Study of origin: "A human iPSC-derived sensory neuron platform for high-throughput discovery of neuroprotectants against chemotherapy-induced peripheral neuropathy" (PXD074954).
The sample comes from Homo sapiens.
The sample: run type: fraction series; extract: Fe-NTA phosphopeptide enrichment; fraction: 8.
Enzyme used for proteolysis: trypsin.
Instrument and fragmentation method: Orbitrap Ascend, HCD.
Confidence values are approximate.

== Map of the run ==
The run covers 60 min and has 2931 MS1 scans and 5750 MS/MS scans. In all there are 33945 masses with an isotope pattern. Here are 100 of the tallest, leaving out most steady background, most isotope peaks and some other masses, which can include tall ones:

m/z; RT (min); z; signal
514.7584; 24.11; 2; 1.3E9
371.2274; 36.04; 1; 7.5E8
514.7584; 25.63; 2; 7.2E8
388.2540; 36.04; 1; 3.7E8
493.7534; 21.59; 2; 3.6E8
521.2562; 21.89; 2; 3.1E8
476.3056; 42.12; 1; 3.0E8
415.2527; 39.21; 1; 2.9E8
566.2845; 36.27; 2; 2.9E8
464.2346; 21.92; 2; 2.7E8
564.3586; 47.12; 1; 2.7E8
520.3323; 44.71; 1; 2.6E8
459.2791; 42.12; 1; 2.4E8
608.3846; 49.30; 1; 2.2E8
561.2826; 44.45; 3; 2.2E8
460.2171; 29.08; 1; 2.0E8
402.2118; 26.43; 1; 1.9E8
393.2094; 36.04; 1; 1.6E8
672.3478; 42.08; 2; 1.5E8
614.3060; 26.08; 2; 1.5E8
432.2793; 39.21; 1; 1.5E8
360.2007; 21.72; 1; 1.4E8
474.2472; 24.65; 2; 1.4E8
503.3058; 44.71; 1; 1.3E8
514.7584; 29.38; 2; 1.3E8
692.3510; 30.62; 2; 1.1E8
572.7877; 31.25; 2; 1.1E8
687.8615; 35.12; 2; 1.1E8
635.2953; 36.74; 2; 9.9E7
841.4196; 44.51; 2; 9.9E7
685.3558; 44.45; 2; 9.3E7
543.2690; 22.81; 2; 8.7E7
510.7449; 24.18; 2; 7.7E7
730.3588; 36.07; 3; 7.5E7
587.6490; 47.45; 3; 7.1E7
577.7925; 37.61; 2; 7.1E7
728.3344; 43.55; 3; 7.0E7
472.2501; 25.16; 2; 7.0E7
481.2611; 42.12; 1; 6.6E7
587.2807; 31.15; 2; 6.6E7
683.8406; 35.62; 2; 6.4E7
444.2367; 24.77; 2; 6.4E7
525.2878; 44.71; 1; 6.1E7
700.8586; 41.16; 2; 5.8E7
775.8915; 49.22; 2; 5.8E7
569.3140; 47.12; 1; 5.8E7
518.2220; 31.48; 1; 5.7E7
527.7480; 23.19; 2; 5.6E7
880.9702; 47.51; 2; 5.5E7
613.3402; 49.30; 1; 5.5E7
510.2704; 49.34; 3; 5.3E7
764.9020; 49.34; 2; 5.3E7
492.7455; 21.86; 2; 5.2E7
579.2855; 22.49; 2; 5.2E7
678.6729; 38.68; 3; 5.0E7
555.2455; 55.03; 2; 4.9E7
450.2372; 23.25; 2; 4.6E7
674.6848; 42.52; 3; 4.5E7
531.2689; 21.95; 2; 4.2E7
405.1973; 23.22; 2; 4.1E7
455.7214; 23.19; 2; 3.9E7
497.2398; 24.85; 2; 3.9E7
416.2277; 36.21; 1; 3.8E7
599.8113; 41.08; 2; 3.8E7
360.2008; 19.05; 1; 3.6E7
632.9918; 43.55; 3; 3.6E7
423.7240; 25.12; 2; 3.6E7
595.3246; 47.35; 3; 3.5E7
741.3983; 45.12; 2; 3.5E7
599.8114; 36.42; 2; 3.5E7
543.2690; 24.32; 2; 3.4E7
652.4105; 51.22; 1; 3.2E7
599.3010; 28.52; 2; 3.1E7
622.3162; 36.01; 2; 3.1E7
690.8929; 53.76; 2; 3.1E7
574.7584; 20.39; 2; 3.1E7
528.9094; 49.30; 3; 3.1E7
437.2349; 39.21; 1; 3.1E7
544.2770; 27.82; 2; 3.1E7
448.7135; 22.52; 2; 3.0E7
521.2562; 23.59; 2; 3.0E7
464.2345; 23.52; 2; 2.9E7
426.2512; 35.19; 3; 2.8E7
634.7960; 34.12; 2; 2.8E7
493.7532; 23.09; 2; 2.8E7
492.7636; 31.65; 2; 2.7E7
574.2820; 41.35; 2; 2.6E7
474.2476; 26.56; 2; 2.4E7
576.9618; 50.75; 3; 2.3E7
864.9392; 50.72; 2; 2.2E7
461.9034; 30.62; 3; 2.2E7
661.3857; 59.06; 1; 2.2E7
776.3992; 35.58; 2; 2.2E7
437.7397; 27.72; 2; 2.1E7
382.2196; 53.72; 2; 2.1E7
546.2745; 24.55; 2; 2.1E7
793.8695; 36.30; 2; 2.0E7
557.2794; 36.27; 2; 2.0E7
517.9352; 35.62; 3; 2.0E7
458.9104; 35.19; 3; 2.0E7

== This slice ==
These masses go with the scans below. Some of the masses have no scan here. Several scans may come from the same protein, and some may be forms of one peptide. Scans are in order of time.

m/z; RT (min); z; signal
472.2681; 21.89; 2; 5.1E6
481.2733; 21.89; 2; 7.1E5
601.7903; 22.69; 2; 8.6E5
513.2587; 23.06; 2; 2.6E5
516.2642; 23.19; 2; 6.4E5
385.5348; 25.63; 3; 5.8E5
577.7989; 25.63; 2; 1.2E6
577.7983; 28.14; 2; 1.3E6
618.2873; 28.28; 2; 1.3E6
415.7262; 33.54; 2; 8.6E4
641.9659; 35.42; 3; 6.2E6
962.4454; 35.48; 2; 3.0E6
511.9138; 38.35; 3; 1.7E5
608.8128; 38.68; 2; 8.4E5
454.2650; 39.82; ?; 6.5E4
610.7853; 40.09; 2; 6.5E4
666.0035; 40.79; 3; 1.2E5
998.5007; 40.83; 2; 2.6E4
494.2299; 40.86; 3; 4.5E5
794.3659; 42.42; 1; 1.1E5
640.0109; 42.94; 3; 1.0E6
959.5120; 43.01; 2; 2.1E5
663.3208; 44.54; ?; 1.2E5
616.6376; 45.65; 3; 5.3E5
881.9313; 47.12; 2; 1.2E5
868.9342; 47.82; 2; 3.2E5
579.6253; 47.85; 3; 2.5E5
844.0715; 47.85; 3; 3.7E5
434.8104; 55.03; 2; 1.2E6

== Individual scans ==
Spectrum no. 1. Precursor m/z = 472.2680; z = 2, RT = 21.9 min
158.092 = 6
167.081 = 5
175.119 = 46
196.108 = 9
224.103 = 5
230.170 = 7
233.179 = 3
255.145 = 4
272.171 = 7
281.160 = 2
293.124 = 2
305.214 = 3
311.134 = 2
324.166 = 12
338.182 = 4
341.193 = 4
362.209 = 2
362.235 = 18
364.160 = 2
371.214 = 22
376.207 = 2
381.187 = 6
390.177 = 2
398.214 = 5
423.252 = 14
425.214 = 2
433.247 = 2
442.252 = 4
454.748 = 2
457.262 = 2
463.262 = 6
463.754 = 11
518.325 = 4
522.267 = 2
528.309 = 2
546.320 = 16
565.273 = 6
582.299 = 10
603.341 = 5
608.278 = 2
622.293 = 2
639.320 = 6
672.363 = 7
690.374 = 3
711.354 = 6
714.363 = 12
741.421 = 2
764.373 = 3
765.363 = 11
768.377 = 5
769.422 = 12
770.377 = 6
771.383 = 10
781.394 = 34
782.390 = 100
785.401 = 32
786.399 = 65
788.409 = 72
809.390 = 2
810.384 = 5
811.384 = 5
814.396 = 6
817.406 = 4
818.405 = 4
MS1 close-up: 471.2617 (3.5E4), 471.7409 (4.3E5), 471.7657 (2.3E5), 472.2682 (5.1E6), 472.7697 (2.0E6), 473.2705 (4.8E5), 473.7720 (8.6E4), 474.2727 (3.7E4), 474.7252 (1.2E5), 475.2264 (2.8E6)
Peptide call: [+304.2071]-GPSGS[-18.0106]PR
Match probability: 0.90
Protein: Cytoplasmic dynein 1 light intermediate chain 2 (DYNC1LI2, O43237)
Marked peaks: y1-17 = 158.092, y1 = 175.119, int. GS[-18.0106]P = 224.103, y2-17 = 255.145, y2 = 272.171, intact tag = 305.214, int. PSGS[-18.0106] = 311.134, y3-17 = 324.166, y3 = 341.193, b1 = 362.235, y4-17 = 381.187, y4 = 398.214, precursor-18(2+) = 463.262, precursor-17(2+) = 463.754, a3 = 518.325, b3-18 = 528.309, b3 = 546.320, y6-17 = 565.273, y6 = 582.299, b4 = 603.341, b5 = 672.363, a6 = 741.421, b6 = 769.422

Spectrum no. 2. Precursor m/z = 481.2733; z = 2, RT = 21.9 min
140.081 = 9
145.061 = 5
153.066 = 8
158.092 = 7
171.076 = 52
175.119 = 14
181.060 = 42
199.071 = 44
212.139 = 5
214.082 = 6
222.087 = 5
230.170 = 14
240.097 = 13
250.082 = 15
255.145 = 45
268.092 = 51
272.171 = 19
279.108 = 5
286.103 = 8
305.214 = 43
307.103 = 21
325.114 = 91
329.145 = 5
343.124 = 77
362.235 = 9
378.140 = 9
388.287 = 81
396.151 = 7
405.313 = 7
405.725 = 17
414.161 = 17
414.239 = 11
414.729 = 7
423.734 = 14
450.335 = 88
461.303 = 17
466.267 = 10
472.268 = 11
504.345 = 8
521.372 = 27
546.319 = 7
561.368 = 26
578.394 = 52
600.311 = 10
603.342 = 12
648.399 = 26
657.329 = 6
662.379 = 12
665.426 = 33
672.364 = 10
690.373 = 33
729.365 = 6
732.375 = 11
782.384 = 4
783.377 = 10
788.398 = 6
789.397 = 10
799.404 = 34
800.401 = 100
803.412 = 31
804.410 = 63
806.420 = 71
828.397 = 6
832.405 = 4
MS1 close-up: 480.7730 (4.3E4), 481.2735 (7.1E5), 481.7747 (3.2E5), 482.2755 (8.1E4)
Against scan 1, the neutral mass is about 18.01 Da heavier. The peaks in common include that scan's b1, b3, b4, y1 and y2. Moved by the same mass: scan 1's b5 to 690.373, y6 to 600.311.
Peptide call: [+304.2071]-GPSGSPR
Match probability: 0.90
Protein: Cytoplasmic dynein 1 light intermediate chain 2 (DYNC1LI2, O43237)
Marked peaks: y1-17 = 158.092, y1 = 175.119, y2-17 = 255.145, y2 = 272.171, intact tag = 305.214, b1 = 362.235, precursor-18(2+) = 472.268, b3 = 546.319, y6 = 600.311, b4 = 603.342, a5 = 662.379, b5-18 = 672.364, b5 = 690.373

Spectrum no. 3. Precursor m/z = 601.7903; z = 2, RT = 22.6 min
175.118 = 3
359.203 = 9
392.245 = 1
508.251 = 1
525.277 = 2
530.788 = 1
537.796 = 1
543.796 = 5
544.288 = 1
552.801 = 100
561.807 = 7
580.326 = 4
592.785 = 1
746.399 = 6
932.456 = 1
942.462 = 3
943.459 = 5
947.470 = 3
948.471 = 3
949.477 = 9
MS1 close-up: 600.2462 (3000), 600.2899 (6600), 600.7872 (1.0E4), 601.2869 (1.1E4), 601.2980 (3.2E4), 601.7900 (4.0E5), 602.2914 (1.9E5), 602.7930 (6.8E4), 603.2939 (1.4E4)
Peptide call: [+304.2071]-STSPS[+79.9663]PSR
Match probability: 0.98
Protein: U2 snRNP-associated SURP motif-containing protein (U2SURP, O15042) (or a close relative)
Marked peaks: y1 = 175.118, y3 = 359.203, b1 = 392.245, y5-98 = 525.277, precursor-98(2+) = 552.801, b3 = 580.326, precursor-18(2+) = 592.785, b5-98 = 746.399

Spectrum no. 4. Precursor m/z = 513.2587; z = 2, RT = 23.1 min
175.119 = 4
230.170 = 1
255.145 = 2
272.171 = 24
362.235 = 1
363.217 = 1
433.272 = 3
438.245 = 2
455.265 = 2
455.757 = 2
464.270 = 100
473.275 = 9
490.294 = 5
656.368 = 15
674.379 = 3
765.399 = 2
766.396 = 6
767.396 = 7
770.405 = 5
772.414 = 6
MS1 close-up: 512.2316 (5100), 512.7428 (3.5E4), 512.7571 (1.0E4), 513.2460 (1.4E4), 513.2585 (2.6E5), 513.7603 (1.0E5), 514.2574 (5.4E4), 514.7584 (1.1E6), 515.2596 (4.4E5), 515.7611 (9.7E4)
Peptide call: [+304.2071]-GAGPS[+79.9663]PR
Match probability: 0.99
Protein: A-kinase anchor protein 10, mitochondrial (AKAP10, O43572)
Marked peaks: y1 = 175.119, y2-17 = 255.145, y2 = 272.171, b1 = 362.235, b2 = 433.272, y4-98 = 438.245, precursor-98(2+) = 464.270, b3 = 490.294, b5-98 = 656.368

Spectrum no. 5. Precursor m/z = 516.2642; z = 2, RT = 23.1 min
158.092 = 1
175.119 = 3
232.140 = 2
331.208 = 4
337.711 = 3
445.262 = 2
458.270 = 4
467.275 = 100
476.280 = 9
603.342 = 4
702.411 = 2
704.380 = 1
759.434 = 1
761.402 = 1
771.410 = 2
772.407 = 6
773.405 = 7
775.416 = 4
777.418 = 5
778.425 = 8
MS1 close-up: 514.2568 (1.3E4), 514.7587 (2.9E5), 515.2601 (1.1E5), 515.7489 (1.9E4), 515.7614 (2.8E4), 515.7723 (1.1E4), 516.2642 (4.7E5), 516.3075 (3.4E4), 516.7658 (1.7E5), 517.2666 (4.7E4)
Peptide call: [+304.2071]-GTGT[+79.9663]VGR
Match probability: 0.30
Alternative assignments: [+304.2071]-GT[+79.9663]GTVGR - 0.30
Too few site-determining ions to place the modification firmly.
Protein: Opioid growth factor receptor (OGFR, Q9NZT2), if the peptide is right
Marked peaks for the first candidate: y1-17 = 158.092, y1 = 175.119, y2 = 232.140, y3 = 331.208, precursor-98(2+) = 467.275, b4-98 = 603.342, b5-98 = 702.411, b6-98 = 759.434

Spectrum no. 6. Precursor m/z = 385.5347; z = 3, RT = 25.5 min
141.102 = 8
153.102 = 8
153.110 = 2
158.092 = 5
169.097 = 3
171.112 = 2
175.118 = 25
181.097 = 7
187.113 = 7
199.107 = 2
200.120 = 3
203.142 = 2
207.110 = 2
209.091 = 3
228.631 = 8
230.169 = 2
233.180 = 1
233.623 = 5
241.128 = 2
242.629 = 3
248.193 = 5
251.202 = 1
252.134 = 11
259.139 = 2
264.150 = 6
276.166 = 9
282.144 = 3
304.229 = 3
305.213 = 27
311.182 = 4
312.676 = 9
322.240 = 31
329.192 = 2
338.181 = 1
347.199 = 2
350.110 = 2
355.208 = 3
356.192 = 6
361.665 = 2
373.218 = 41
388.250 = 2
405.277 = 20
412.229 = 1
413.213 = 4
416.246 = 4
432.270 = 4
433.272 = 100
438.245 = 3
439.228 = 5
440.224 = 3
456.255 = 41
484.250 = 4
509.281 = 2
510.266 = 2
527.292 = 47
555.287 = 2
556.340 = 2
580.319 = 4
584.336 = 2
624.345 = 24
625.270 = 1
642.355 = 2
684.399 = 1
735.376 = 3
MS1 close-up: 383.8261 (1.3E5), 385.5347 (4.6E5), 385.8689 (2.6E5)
Peptide call: [+304.2071]-QPAT[+79.9663]PTR
Match probability: 0.99
Protein: Cytoplasmic dynein 1 light intermediate chain 2 (DYNC1LI2, O43237) (or a close relative)
Marked peaks: int. PA-28 = 141.102, y1-17 = 158.092, int. PA = 169.097, int. PT-28 = 171.112, y1 = 175.118, int. PT-18 = 181.097, y3(2+) = 187.113, int. PT = 199.107, y4-98(2+) = 228.631, y2-17 = 259.139, y5-98(2+) = 264.150, y2 = 276.166, intact tag = 305.213, y6-98(2+) = 312.676, int. PAT[+79.9663] = 350.110, y3-18 = 355.208, y3-17 = 356.192, y6(2+) = 361.665, y3 = 373.218, a1 = 405.277, b1 = 433.272, y4-98 = 456.255, y5-98 = 527.292, b3-17 = 584.336, y6-98 = 624.345, y5 = 625.270, b4-98 = 684.399

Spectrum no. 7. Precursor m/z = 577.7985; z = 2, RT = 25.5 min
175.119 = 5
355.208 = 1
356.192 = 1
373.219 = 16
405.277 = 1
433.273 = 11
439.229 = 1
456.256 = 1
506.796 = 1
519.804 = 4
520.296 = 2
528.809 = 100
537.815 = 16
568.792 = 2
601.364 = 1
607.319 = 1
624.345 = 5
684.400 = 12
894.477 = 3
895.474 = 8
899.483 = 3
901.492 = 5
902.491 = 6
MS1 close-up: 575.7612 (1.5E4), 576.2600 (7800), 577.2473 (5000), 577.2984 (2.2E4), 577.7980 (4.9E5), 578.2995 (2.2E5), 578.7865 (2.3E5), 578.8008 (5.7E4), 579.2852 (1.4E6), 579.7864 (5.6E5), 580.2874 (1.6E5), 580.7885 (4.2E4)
The same neutral mass as scan 6, in a different charge state and at about the same time. Recurring here: that scan's b1, y1 and y3.
Peptide call: [+304.2071]-QPAT[+79.9663]PTR
Match probability: 0.98
Protein: Cytoplasmic dynein 1 light intermediate chain 2 (DYNC1LI2, O43237) (or a close relative)
Marked peaks: y1 = 175.119, y3-18 = 355.208, y3-17 = 356.192, y3 = 373.219, a1 = 405.277, b1 = 433.273, y4-98 = 456.256, precursor-98(2+) = 528.809, precursor-18(2+) = 568.792, b3 = 601.364, y6-98 = 624.345, b4-98 = 684.400

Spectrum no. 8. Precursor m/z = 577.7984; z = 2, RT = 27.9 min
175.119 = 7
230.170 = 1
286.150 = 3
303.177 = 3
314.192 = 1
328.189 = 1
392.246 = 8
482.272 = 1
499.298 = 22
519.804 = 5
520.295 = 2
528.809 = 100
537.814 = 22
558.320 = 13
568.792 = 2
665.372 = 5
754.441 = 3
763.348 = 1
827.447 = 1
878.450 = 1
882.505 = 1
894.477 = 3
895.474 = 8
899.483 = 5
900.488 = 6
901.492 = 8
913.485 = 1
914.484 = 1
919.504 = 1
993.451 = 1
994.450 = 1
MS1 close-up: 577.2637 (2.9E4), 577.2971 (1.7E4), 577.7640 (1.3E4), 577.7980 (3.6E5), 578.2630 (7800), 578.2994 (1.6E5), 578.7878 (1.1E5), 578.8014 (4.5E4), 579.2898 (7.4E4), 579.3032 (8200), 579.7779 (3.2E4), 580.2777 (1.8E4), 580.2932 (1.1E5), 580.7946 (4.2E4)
Peptide call: [+304.2071]-SPS[+79.9663]PVQR
Match probability: 0.98
Protein: Probable helicase with zinc finger domain (HELZ, P42694)
Marked peaks: y1 = 175.119, y2-17 = 286.150, y2 = 303.177, b1 = 392.246, y4-17 = 482.272, y4 = 499.298, precursor-98(2+) = 528.809, b3-98 = 558.320, precursor-18(2+) = 568.792, y6-98 = 665.372, b5-98 = 754.441, y6 = 763.348, b6-98 = 882.505

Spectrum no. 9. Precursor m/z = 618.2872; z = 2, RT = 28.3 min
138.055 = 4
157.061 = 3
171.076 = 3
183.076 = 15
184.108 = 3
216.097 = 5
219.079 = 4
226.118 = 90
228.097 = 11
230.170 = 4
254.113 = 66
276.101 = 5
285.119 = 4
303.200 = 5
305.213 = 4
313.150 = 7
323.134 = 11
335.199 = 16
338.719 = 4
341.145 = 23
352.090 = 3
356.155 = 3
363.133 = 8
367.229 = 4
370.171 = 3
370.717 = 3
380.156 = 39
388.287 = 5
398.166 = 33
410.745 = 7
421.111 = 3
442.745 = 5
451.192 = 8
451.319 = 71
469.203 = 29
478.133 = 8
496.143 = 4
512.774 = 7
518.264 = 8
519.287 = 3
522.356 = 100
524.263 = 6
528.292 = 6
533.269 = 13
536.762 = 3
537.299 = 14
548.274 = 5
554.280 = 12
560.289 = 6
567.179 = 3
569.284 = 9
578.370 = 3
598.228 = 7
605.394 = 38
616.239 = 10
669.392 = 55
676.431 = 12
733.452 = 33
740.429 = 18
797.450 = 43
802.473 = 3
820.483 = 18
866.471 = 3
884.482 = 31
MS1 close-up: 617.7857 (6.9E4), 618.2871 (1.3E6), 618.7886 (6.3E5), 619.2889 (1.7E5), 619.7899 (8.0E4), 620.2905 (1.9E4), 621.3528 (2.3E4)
Peptide call: [+42.0106]-AS[+79.9663]ASGAM[+15.9949]AK[+304.2071]
Match probability: 0.99
Protein: Vesicle-associated membrane protein-associated protein A (VAPA, Q9P0L0)
Marked peaks: b2-98 = 183.076, int. ASG = 216.097, int. AM[+15.9949] = 219.079, b3-98 = 254.113, int. GAM[+15.9949] = 276.101, intact tag = 305.213, y4-64(2+) = 338.719, b4-98 = 341.145, b3 = 352.090, int. SGAM[+15.9949] = 363.133, y4(2+) = 370.717, b5-98 = 398.166, y6-64(2+) = 410.745, b4-18 = 421.111, y6(2+) = 442.745, y1 = 451.319, b6-98 = 469.203, b5-18 = 478.133, b5 = 496.143, y8-98(2+) = 512.774, y2 = 522.356, b6 = 567.179, y3-64 = 605.394, b7-98 = 616.239, y3 = 669.392, y4-64 = 676.431, y5-64 = 733.452, y4 = 740.429, y5 = 797.450, y6-64 = 820.483, y6-18 = 866.471, y6 = 884.482

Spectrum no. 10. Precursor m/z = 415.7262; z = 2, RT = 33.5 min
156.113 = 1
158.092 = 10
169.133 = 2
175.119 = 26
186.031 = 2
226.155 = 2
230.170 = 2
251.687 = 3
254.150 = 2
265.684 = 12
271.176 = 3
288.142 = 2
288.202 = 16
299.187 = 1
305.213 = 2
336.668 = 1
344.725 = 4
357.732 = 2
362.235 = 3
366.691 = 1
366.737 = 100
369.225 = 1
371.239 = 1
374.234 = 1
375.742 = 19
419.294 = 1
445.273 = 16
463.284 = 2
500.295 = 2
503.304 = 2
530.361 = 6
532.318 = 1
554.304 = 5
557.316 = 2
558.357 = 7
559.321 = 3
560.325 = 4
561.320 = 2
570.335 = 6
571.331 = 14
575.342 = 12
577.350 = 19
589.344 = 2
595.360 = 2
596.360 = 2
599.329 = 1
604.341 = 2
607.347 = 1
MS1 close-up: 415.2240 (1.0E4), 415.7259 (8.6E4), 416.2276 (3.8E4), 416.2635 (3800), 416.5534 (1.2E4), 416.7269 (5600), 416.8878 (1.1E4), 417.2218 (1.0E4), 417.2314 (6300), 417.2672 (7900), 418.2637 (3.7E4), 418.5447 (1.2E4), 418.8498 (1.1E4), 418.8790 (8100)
Peptide call: no peptide assigned

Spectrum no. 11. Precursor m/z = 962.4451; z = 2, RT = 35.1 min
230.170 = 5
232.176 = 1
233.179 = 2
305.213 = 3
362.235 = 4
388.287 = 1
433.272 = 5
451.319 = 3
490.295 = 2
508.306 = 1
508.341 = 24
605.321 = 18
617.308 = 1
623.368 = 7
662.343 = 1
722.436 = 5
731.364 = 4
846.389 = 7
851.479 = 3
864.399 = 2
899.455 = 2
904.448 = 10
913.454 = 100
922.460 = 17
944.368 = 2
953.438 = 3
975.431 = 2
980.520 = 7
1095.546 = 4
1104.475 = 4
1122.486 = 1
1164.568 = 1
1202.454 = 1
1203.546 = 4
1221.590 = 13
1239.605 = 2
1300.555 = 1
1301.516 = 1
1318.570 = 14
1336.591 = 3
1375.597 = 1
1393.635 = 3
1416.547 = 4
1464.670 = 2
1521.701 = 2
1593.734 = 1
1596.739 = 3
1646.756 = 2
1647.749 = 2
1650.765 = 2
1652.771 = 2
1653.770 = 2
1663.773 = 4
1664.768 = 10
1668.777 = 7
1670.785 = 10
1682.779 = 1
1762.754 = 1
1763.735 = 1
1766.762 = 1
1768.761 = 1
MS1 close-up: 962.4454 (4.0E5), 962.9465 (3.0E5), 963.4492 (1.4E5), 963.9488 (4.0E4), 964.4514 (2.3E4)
Peptide call: [+304.2071]-GAGDGS[+79.9663]DEEVDGK[+304.2071]
Match probability: 0.99
Protein: Myosin-9 (MYH9, P35579)
Marked peaks: intact tag = 305.213, b1 = 362.235, b2 = 433.272, y1 = 451.319, b3 = 490.295, y2 = 508.341, b4 = 605.321, y3 = 623.368, b5 = 662.343, y4 = 722.436, b6-98 = 731.364, b7-98 = 846.389, y5 = 851.479, precursor-98(2+) = 913.454, b7 = 944.368, precursor-18(2+) = 953.438, b8-98 = 975.431, y6 = 980.520, y7 = 1095.546, b9-98 = 1104.475, y8-98 = 1164.568, b9 = 1202.454, b10-98 = 1203.546, y9-98 = 1221.590, b10 = 1301.516, b11-98 = 1318.570, b12-98 = 1375.597, y11-98 = 1393.635, b11 = 1416.547, y12-98 = 1464.670

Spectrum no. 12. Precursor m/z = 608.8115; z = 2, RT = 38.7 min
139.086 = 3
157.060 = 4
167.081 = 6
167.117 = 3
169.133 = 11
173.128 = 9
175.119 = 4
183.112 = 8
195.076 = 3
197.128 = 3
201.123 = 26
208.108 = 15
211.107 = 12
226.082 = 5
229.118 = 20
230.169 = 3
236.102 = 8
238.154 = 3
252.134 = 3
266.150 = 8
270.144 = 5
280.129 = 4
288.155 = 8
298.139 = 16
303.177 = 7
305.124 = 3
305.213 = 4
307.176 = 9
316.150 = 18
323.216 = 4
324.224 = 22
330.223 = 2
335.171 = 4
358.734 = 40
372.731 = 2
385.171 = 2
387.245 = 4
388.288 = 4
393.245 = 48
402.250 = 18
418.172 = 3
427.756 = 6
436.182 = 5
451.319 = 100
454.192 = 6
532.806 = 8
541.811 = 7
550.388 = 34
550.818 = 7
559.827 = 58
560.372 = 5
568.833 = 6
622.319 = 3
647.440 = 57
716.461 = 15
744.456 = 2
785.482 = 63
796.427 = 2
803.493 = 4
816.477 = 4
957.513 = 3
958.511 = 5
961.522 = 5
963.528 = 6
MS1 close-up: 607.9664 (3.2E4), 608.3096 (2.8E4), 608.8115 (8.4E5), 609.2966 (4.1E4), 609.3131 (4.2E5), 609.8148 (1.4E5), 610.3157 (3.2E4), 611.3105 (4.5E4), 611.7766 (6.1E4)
Peptide call: no confident match

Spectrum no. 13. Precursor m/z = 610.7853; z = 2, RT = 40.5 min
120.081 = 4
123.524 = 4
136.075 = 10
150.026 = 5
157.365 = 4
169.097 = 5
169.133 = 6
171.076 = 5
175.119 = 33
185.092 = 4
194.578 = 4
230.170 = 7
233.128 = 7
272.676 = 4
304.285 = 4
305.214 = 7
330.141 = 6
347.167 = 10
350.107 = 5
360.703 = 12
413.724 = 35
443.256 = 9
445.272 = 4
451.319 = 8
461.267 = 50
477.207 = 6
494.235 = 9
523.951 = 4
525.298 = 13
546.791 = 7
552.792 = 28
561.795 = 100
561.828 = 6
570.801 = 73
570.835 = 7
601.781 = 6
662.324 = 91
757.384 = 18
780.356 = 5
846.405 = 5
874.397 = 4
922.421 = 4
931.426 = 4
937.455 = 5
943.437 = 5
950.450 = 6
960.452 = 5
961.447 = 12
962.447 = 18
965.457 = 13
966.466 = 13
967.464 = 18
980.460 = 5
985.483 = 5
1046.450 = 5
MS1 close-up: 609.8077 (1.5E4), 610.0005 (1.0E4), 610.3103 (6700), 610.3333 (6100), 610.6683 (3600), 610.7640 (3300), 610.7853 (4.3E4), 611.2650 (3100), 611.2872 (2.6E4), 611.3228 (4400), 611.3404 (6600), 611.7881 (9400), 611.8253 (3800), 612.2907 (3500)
Peptide call: [+304.2071]-SS[+79.9663]PAFGDR
Match probability: 0.85
Alternative assignments: [+304.2071]-S[+79.9663]SPAFGDR - 0.10
Too few site-determining ions to place the modification firmly.
Protein: Delta-aminolevulinic acid dehydratase (ALAD, P13716)
Marked peaks for the first candidate: F immonium = 120.081, int. PA = 169.097, y1 = 175.119, intact tag = 305.214, y3-17 = 330.141, y3 = 347.167, b2-98 = 461.267, y4-17 = 477.207, y4 = 494.235, precursor-98(2+) = 561.795, precursor-18(2+) = 601.781, y6 = 662.324, a5 = 846.405, b5 = 874.397, b6 = 931.426, b7 = 1046.450

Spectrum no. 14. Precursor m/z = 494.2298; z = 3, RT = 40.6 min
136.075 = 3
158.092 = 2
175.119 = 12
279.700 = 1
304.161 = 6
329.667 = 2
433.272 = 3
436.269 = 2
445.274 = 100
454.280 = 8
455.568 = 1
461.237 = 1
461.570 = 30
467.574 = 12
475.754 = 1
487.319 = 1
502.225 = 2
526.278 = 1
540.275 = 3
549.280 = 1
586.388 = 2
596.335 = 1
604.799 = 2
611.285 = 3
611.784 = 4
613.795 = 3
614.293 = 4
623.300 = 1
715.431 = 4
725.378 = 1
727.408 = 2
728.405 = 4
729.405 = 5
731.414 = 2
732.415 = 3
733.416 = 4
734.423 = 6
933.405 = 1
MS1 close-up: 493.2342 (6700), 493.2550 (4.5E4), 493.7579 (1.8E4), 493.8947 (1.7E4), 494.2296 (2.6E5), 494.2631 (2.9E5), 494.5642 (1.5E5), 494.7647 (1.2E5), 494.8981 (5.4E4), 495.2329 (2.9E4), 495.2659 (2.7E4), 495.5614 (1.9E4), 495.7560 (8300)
Peptide call: [+304.2071]-QYERS[+79.9663]EER
Match probability: 0.99
Protein: Coiled-coil domain-containing protein 177 (CCDC177, Q9NQR7)
Marked peaks: Y immonium = 136.075, y1-17 = 158.092, y1 = 175.119, y2 = 304.161, y5-98(2+) = 329.667, b1 = 433.272, precursor-98(3+) = 461.570, b5-98(2+) = 475.754, y4-98 = 502.225, b6-98(2+) = 540.275, b2 = 596.335, b7-98(2+) = 604.799, b3 = 725.378

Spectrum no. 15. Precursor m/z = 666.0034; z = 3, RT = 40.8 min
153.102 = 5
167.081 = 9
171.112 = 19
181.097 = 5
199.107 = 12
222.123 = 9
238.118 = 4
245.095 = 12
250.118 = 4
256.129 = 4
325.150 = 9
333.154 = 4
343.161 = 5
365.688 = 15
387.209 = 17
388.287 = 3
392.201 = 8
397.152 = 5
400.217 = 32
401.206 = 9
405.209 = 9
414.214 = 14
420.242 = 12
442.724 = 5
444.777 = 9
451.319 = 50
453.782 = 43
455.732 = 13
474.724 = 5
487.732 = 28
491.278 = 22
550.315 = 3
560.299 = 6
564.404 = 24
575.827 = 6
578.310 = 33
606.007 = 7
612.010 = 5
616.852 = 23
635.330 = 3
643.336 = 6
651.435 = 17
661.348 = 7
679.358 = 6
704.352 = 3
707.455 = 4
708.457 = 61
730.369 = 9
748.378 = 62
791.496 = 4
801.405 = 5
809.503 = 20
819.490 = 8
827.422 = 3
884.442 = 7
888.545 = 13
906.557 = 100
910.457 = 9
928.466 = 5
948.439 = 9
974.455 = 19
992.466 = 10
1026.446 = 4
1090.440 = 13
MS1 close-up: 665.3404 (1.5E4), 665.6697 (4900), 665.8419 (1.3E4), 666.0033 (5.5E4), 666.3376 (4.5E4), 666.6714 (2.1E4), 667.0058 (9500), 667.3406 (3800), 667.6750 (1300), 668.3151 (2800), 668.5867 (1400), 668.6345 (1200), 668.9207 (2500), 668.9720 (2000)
Peptide call: [+304.2071]-DASTS[+79.9663]PM[+15.9949]PTGSLK[+304.2071]
Match probability: 0.98
Protein: Protein hinderin (KIAA1328, Q86T90)
Marked peaks: int. PT-28 = 171.112, int. PT-18 = 181.097, int. PT = 199.107, int. PTG-18 = 238.118, int. PM[+15.9949] = 245.095, int. PTG = 256.129, int. PTGS = 343.161, b1 = 420.242, y6-18(2+) = 444.777, y1 = 451.319, y6(2+) = 453.782, b2 = 491.278, a3 = 550.315, b3-18 = 560.299, y2 = 564.404, y8(2+) = 575.827, b3 = 578.310, y3 = 651.435, b4-18 = 661.348, b4 = 679.358, y4 = 708.457, b5-98 = 748.378, y5-18 = 791.496, y5 = 809.503, y6-18 = 888.545, y6 = 906.557, b7-98 = 992.466, b7-64 = 1026.446, b7 = 1090.440

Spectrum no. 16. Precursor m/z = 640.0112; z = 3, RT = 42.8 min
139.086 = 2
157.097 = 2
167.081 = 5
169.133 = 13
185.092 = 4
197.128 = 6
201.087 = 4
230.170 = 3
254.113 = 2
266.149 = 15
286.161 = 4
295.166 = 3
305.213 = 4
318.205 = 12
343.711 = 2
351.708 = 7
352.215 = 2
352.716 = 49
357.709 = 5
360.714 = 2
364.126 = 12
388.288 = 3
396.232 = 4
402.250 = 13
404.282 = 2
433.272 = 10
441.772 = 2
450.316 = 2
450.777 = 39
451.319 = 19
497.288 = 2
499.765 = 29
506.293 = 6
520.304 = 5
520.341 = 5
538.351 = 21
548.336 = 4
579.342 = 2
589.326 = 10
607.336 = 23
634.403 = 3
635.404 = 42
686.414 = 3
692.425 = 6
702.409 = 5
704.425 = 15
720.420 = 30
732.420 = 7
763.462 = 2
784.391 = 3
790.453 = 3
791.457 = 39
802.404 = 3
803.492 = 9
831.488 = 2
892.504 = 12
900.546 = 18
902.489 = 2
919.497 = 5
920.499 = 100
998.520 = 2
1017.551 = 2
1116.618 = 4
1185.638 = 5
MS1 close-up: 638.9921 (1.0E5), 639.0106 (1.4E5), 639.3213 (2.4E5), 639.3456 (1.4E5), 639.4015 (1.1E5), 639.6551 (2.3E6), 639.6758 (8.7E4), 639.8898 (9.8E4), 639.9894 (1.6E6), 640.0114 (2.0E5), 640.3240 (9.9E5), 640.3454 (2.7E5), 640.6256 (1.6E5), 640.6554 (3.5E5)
Peptide call: [+304.2071]-QSSLAEPVS[+79.9663]PSK[+304.2071]
Match probability: 0.99
Protein: A-kinase anchor protein 10, mitochondrial (AKAP10, O43572)
Marked peaks: int. PS-28 = 157.097, int. PS-18 = 167.081, int. PV-28 = 169.133, int. PS = 185.092, int. PV = 197.128, int. AE = 201.087, intact tag = 305.213, y3(2+) = 318.205, y4-98(2+) = 352.716, int. PVS[+79.9663] = 364.126, y5-98(2+) = 402.250, b1 = 433.272, y6-98(2+) = 450.777, y1 = 451.319, y6(2+) = 499.765, b2 = 520.304, y2-18 = 520.341, y2 = 538.351, a3 = 579.342, b3-18 = 589.326, b3 = 607.336, y3 = 635.404, a4 = 692.425, b4-18 = 702.409, y4-98 = 704.425, b4 = 720.420, a5 = 763.462, y4-18 = 784.391, b5 = 791.457, y4 = 802.404, y5-98 = 803.492, a6 = 892.504, y6-98 = 900.546, b6-18 = 902.489, b6 = 920.499, y6 = 998.520, b7 = 1017.551, b8 = 1116.618, b9-98 = 1185.638

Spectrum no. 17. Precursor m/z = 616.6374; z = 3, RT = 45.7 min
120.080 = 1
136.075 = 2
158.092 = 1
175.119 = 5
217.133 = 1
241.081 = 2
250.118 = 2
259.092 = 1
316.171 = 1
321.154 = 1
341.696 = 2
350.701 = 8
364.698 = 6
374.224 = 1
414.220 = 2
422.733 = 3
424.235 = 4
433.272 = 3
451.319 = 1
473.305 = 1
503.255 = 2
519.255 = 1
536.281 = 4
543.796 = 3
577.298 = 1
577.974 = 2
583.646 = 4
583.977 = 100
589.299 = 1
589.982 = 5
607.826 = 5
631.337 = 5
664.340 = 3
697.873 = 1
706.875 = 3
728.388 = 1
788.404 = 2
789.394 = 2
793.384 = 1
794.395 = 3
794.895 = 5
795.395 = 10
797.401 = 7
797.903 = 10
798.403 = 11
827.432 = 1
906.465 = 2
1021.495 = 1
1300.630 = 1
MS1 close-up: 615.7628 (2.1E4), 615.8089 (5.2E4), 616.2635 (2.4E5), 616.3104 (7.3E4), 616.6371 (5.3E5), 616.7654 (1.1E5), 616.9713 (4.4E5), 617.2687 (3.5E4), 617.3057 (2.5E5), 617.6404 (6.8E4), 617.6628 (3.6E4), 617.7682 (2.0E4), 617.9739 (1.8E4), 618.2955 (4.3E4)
Peptide call: [+304.2071]-QAS[+79.9663]RDLEQPTYR
Match probability: 0.99
Protein: Tight junction protein 1 (TJP1, Q07157)
Marked peaks: Y immonium = 136.075, y1-17 = 158.092, y1 = 175.119, y2-17 = 321.154, b5-98(2+) = 422.733, b1 = 433.272, y4-17 = 519.255, y4 = 536.281, b7-98(2+) = 543.796, precursor-98(3+) = 583.977, y9(2+) = 589.299, b8-98(2+) = 607.826, y5 = 664.340, b10-98(2+) = 706.875, b11-98(2+) = 788.404, y6 = 793.384, y7 = 906.465, y8 = 1021.495

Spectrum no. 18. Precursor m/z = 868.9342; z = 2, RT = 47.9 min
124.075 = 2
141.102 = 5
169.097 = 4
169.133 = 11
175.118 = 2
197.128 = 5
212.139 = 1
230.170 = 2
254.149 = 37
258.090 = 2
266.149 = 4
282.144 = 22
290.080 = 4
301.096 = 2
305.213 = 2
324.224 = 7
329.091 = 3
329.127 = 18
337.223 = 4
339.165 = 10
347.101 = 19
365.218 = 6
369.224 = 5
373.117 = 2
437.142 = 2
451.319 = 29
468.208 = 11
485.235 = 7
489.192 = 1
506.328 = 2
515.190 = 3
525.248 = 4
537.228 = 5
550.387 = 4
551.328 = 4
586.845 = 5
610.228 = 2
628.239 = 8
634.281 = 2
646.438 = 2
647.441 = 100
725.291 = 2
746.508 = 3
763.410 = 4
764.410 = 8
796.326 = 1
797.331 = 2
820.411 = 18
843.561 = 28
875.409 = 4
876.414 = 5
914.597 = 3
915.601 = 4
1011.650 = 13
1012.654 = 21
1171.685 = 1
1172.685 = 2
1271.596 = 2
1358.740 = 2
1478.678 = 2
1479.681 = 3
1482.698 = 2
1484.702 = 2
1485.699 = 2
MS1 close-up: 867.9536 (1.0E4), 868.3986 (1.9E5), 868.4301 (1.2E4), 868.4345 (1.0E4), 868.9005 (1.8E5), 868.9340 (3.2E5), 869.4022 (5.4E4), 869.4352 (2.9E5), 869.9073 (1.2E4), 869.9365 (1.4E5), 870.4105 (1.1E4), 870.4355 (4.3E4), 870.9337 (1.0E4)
Peptide call: [+42.0106]-AS[+79.9663]VGEC[+57.0215]PAPVPVK[+304.2071]
Match probability: 0.99
Protein: ATP synthase F(0) complex subunit f, mitochondrial (ATP5MF, P56134)
Marked peaks: int. PA-28 = 141.102, int. PA = 169.097, int. PV-28 = 169.133, int. PV = 197.128, int. C[+57.0215]P = 258.090, int. PAP = 266.149, b3-98 = 282.144, int. EC[+57.0215] = 290.080, intact tag = 305.213, int. GEC[+57.0215]-18 = 329.091, int. C[+57.0215]PA = 329.127, b4-98 = 339.165, int. GEC[+57.0215] = 347.101, int. PAPV = 365.218, b4 = 437.142, y1 = 451.319, b5-98 = 468.208, y7(2+) = 506.328, y2 = 550.387, b6-98 = 628.239, y3 = 647.441, b7-98 = 725.291, y4 = 746.508, b8-98 = 796.326, y5 = 843.561, y6 = 914.597, y7 = 1011.650, y8 = 1171.685

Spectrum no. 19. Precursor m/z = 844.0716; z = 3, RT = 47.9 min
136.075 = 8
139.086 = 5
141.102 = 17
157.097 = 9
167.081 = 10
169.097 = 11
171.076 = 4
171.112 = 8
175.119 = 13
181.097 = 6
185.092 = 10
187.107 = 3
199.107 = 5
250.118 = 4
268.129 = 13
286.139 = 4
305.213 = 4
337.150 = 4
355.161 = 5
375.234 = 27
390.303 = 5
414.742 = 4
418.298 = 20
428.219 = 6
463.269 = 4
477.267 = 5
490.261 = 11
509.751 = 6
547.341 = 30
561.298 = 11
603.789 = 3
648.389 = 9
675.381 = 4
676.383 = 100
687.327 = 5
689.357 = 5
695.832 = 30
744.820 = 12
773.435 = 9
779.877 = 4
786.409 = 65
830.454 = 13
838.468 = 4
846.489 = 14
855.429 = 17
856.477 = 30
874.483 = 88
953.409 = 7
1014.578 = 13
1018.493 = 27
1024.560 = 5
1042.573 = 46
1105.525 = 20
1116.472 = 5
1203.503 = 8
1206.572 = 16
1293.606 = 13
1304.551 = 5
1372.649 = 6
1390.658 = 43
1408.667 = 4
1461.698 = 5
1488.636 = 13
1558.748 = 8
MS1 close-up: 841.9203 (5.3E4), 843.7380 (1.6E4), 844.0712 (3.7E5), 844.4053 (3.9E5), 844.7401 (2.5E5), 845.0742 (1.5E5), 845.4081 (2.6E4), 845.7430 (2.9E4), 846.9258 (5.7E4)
Peptide call: [+304.2071]-LEEPTPAPSTSYS[+79.9663]PQADSLR
Match probability: 0.99
Protein: Tight junction protein 1 (TJP1, Q07157)
Marked peaks: Y immonium = 136.075, int. PA-28 = 141.102, int. PS-28 = 157.097, int. PS-18 = 167.081, int. PA = 169.097, int. PT-28 = 171.112, y1 = 175.119, int. PT-18 = 181.097, int. PS = 185.092, int. PT = 199.107, int. PST-18 = 268.129, int. PST = 286.139, intact tag = 305.213, y3 = 375.234, a1 = 390.303, b1 = 418.298, y8-98(2+) = 428.219, y4 = 490.261, y9-98(2+) = 509.751, b2 = 547.341, y5 = 561.298, y11-98(2+) = 603.789, a3 = 648.389, b3 = 676.383, y6 = 689.357, y13-98(2+) = 695.832, y13(2+) = 744.820, b4 = 773.435, y15-98(2+) = 779.877, y7 = 786.409, a5 = 846.489, y8-98 = 855.429, b5-18 = 856.477, b5 = 874.483, y8 = 953.409, a7 = 1014.578, y9-98 = 1018.493, b7-18 = 1024.560, b7 = 1042.573, y10-98 = 1105.525, y9 = 1116.472, y10 = 1203.503, y11-98 = 1206.572, y12-98 = 1293.606, y11 = 1304.551, y13-98 = 1390.658, y14-98 = 1461.698, y13 = 1488.636, y15-98 = 1558.748

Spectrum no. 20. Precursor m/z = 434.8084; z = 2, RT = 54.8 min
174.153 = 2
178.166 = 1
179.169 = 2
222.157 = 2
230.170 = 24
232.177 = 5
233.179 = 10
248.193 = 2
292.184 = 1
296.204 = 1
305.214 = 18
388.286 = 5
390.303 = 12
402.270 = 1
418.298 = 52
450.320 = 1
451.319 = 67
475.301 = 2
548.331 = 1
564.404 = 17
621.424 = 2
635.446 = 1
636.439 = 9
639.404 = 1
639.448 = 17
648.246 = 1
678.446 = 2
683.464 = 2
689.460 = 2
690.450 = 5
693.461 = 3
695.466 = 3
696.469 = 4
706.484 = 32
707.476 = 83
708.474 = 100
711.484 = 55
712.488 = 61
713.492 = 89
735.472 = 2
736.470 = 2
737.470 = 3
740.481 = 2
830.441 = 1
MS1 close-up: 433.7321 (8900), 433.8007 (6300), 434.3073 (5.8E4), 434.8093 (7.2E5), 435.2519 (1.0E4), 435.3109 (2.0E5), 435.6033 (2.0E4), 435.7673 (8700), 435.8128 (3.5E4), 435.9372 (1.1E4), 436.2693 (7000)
Peptide call: unidentified

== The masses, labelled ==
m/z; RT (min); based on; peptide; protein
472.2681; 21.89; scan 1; [+304.2071]-GPSGS[-18.0106]PR; DYNC1LI2
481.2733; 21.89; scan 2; [+304.2071]-GPSGSPR; DYNC1LI2
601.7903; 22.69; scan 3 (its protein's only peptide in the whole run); [+304.2071]-STSPS[+79.9663]PSR; U2SURP (or a close relative) (rests on one peptide)
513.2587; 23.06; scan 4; [+304.2071]-GAGPS[+79.9663]PR; AKAP10
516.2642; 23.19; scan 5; [+304.2071]-GTGT[+79.9663]VGR (only a guess); OGFR, if the peptide is right
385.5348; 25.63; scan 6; [+304.2071]-QPAT[+79.9663]PTR; DYNC1LI2 (or a close relative)
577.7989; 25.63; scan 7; [+304.2071]-QPAT[+79.9663]PTR; DYNC1LI2 (or a close relative)
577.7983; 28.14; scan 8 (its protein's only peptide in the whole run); [+304.2071]-SPS[+79.9663]PVQR; HELZ (rests on one peptide)
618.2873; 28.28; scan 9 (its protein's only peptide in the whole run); [+42.0106]-AS[+79.9663]ASGAM[+15.9949]AK[+304.2071]; VAPA (rests on one peptide)
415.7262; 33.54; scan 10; unassigned; -
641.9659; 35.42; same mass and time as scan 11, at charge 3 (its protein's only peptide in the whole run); [+304.2071]-GAGDGS[+79.9663]DEEVDGK[+304.2071]; MYH9 (rests on one peptide)
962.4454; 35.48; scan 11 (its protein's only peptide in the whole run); [+304.2071]-GAGDGS[+79.9663]DEEVDGK[+304.2071]; MYH9 (rests on one peptide)
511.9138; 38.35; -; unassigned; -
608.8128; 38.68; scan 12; unassigned; -
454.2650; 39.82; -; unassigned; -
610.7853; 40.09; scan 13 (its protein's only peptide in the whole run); [+304.2071]-SS[+79.9663]PAFGDR (site uncertain); ALAD (rests on one peptide)
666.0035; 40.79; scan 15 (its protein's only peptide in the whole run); [+304.2071]-DASTS[+79.9663]PM[+15.9949]PTGSLK[+304.2071]; KIAA1328 (rests on one peptide)
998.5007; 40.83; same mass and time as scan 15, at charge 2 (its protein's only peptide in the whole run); [+304.2071]-DASTS[+79.9663]PM[+15.9949]PTGSLK[+304.2071]; KIAA1328 (rests on one peptide)
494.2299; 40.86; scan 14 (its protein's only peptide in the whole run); [+304.2071]-QYERS[+79.9663]EER; CCDC177 (rests on one peptide)
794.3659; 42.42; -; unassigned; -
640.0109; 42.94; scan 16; [+304.2071]-QSSLAEPVS[+79.9663]PSK[+304.2071]; AKAP10
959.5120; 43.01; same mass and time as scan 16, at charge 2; [+304.2071]-QSSLAEPVS[+79.9663]PSK[+304.2071]; AKAP10
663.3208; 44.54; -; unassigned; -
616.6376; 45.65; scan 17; [+304.2071]-QAS[+79.9663]RDLEQPTYR; TJP1
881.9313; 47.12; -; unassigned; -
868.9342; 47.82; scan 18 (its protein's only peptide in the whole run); [+42.0106]-AS[+79.9663]VGEC[+57.0215]PAPVPVK[+304.2071]; ATP5MF (rests on one peptide)
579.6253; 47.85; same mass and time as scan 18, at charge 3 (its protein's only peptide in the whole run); [+42.0106]-AS[+79.9663]VGEC[+57.0215]PAPVPVK[+304.2071]; ATP5MF (rests on one peptide)
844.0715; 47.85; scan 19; [+304.2071]-LEEPTPAPSTSYS[+79.9663]PQADSLR; TJP1
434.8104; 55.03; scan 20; unassigned; -

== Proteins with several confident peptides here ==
- Scans 1, 2, 6 and 7: 2 peptides of Cytoplasmic dynein 1 light intermediate chain 2 (DYNC1LI2, O43237). These scans cover residues 373-379 and 387-393 of its 492 residues. 1 of the peptides could also come from a close relative.
- Scans 4 and 16: 2 peptides of A-kinase anchor protein 10, mitochondrial (AKAP10, O43572). These scans cover residues 3-9 and 179-190 of its 662 residues.
- Scans 17 and 19: 2 peptides of Tight junction protein 1 (TJP1, Q07157). These scans cover residues 956-975 and 1049-1060 of its 1748 residues.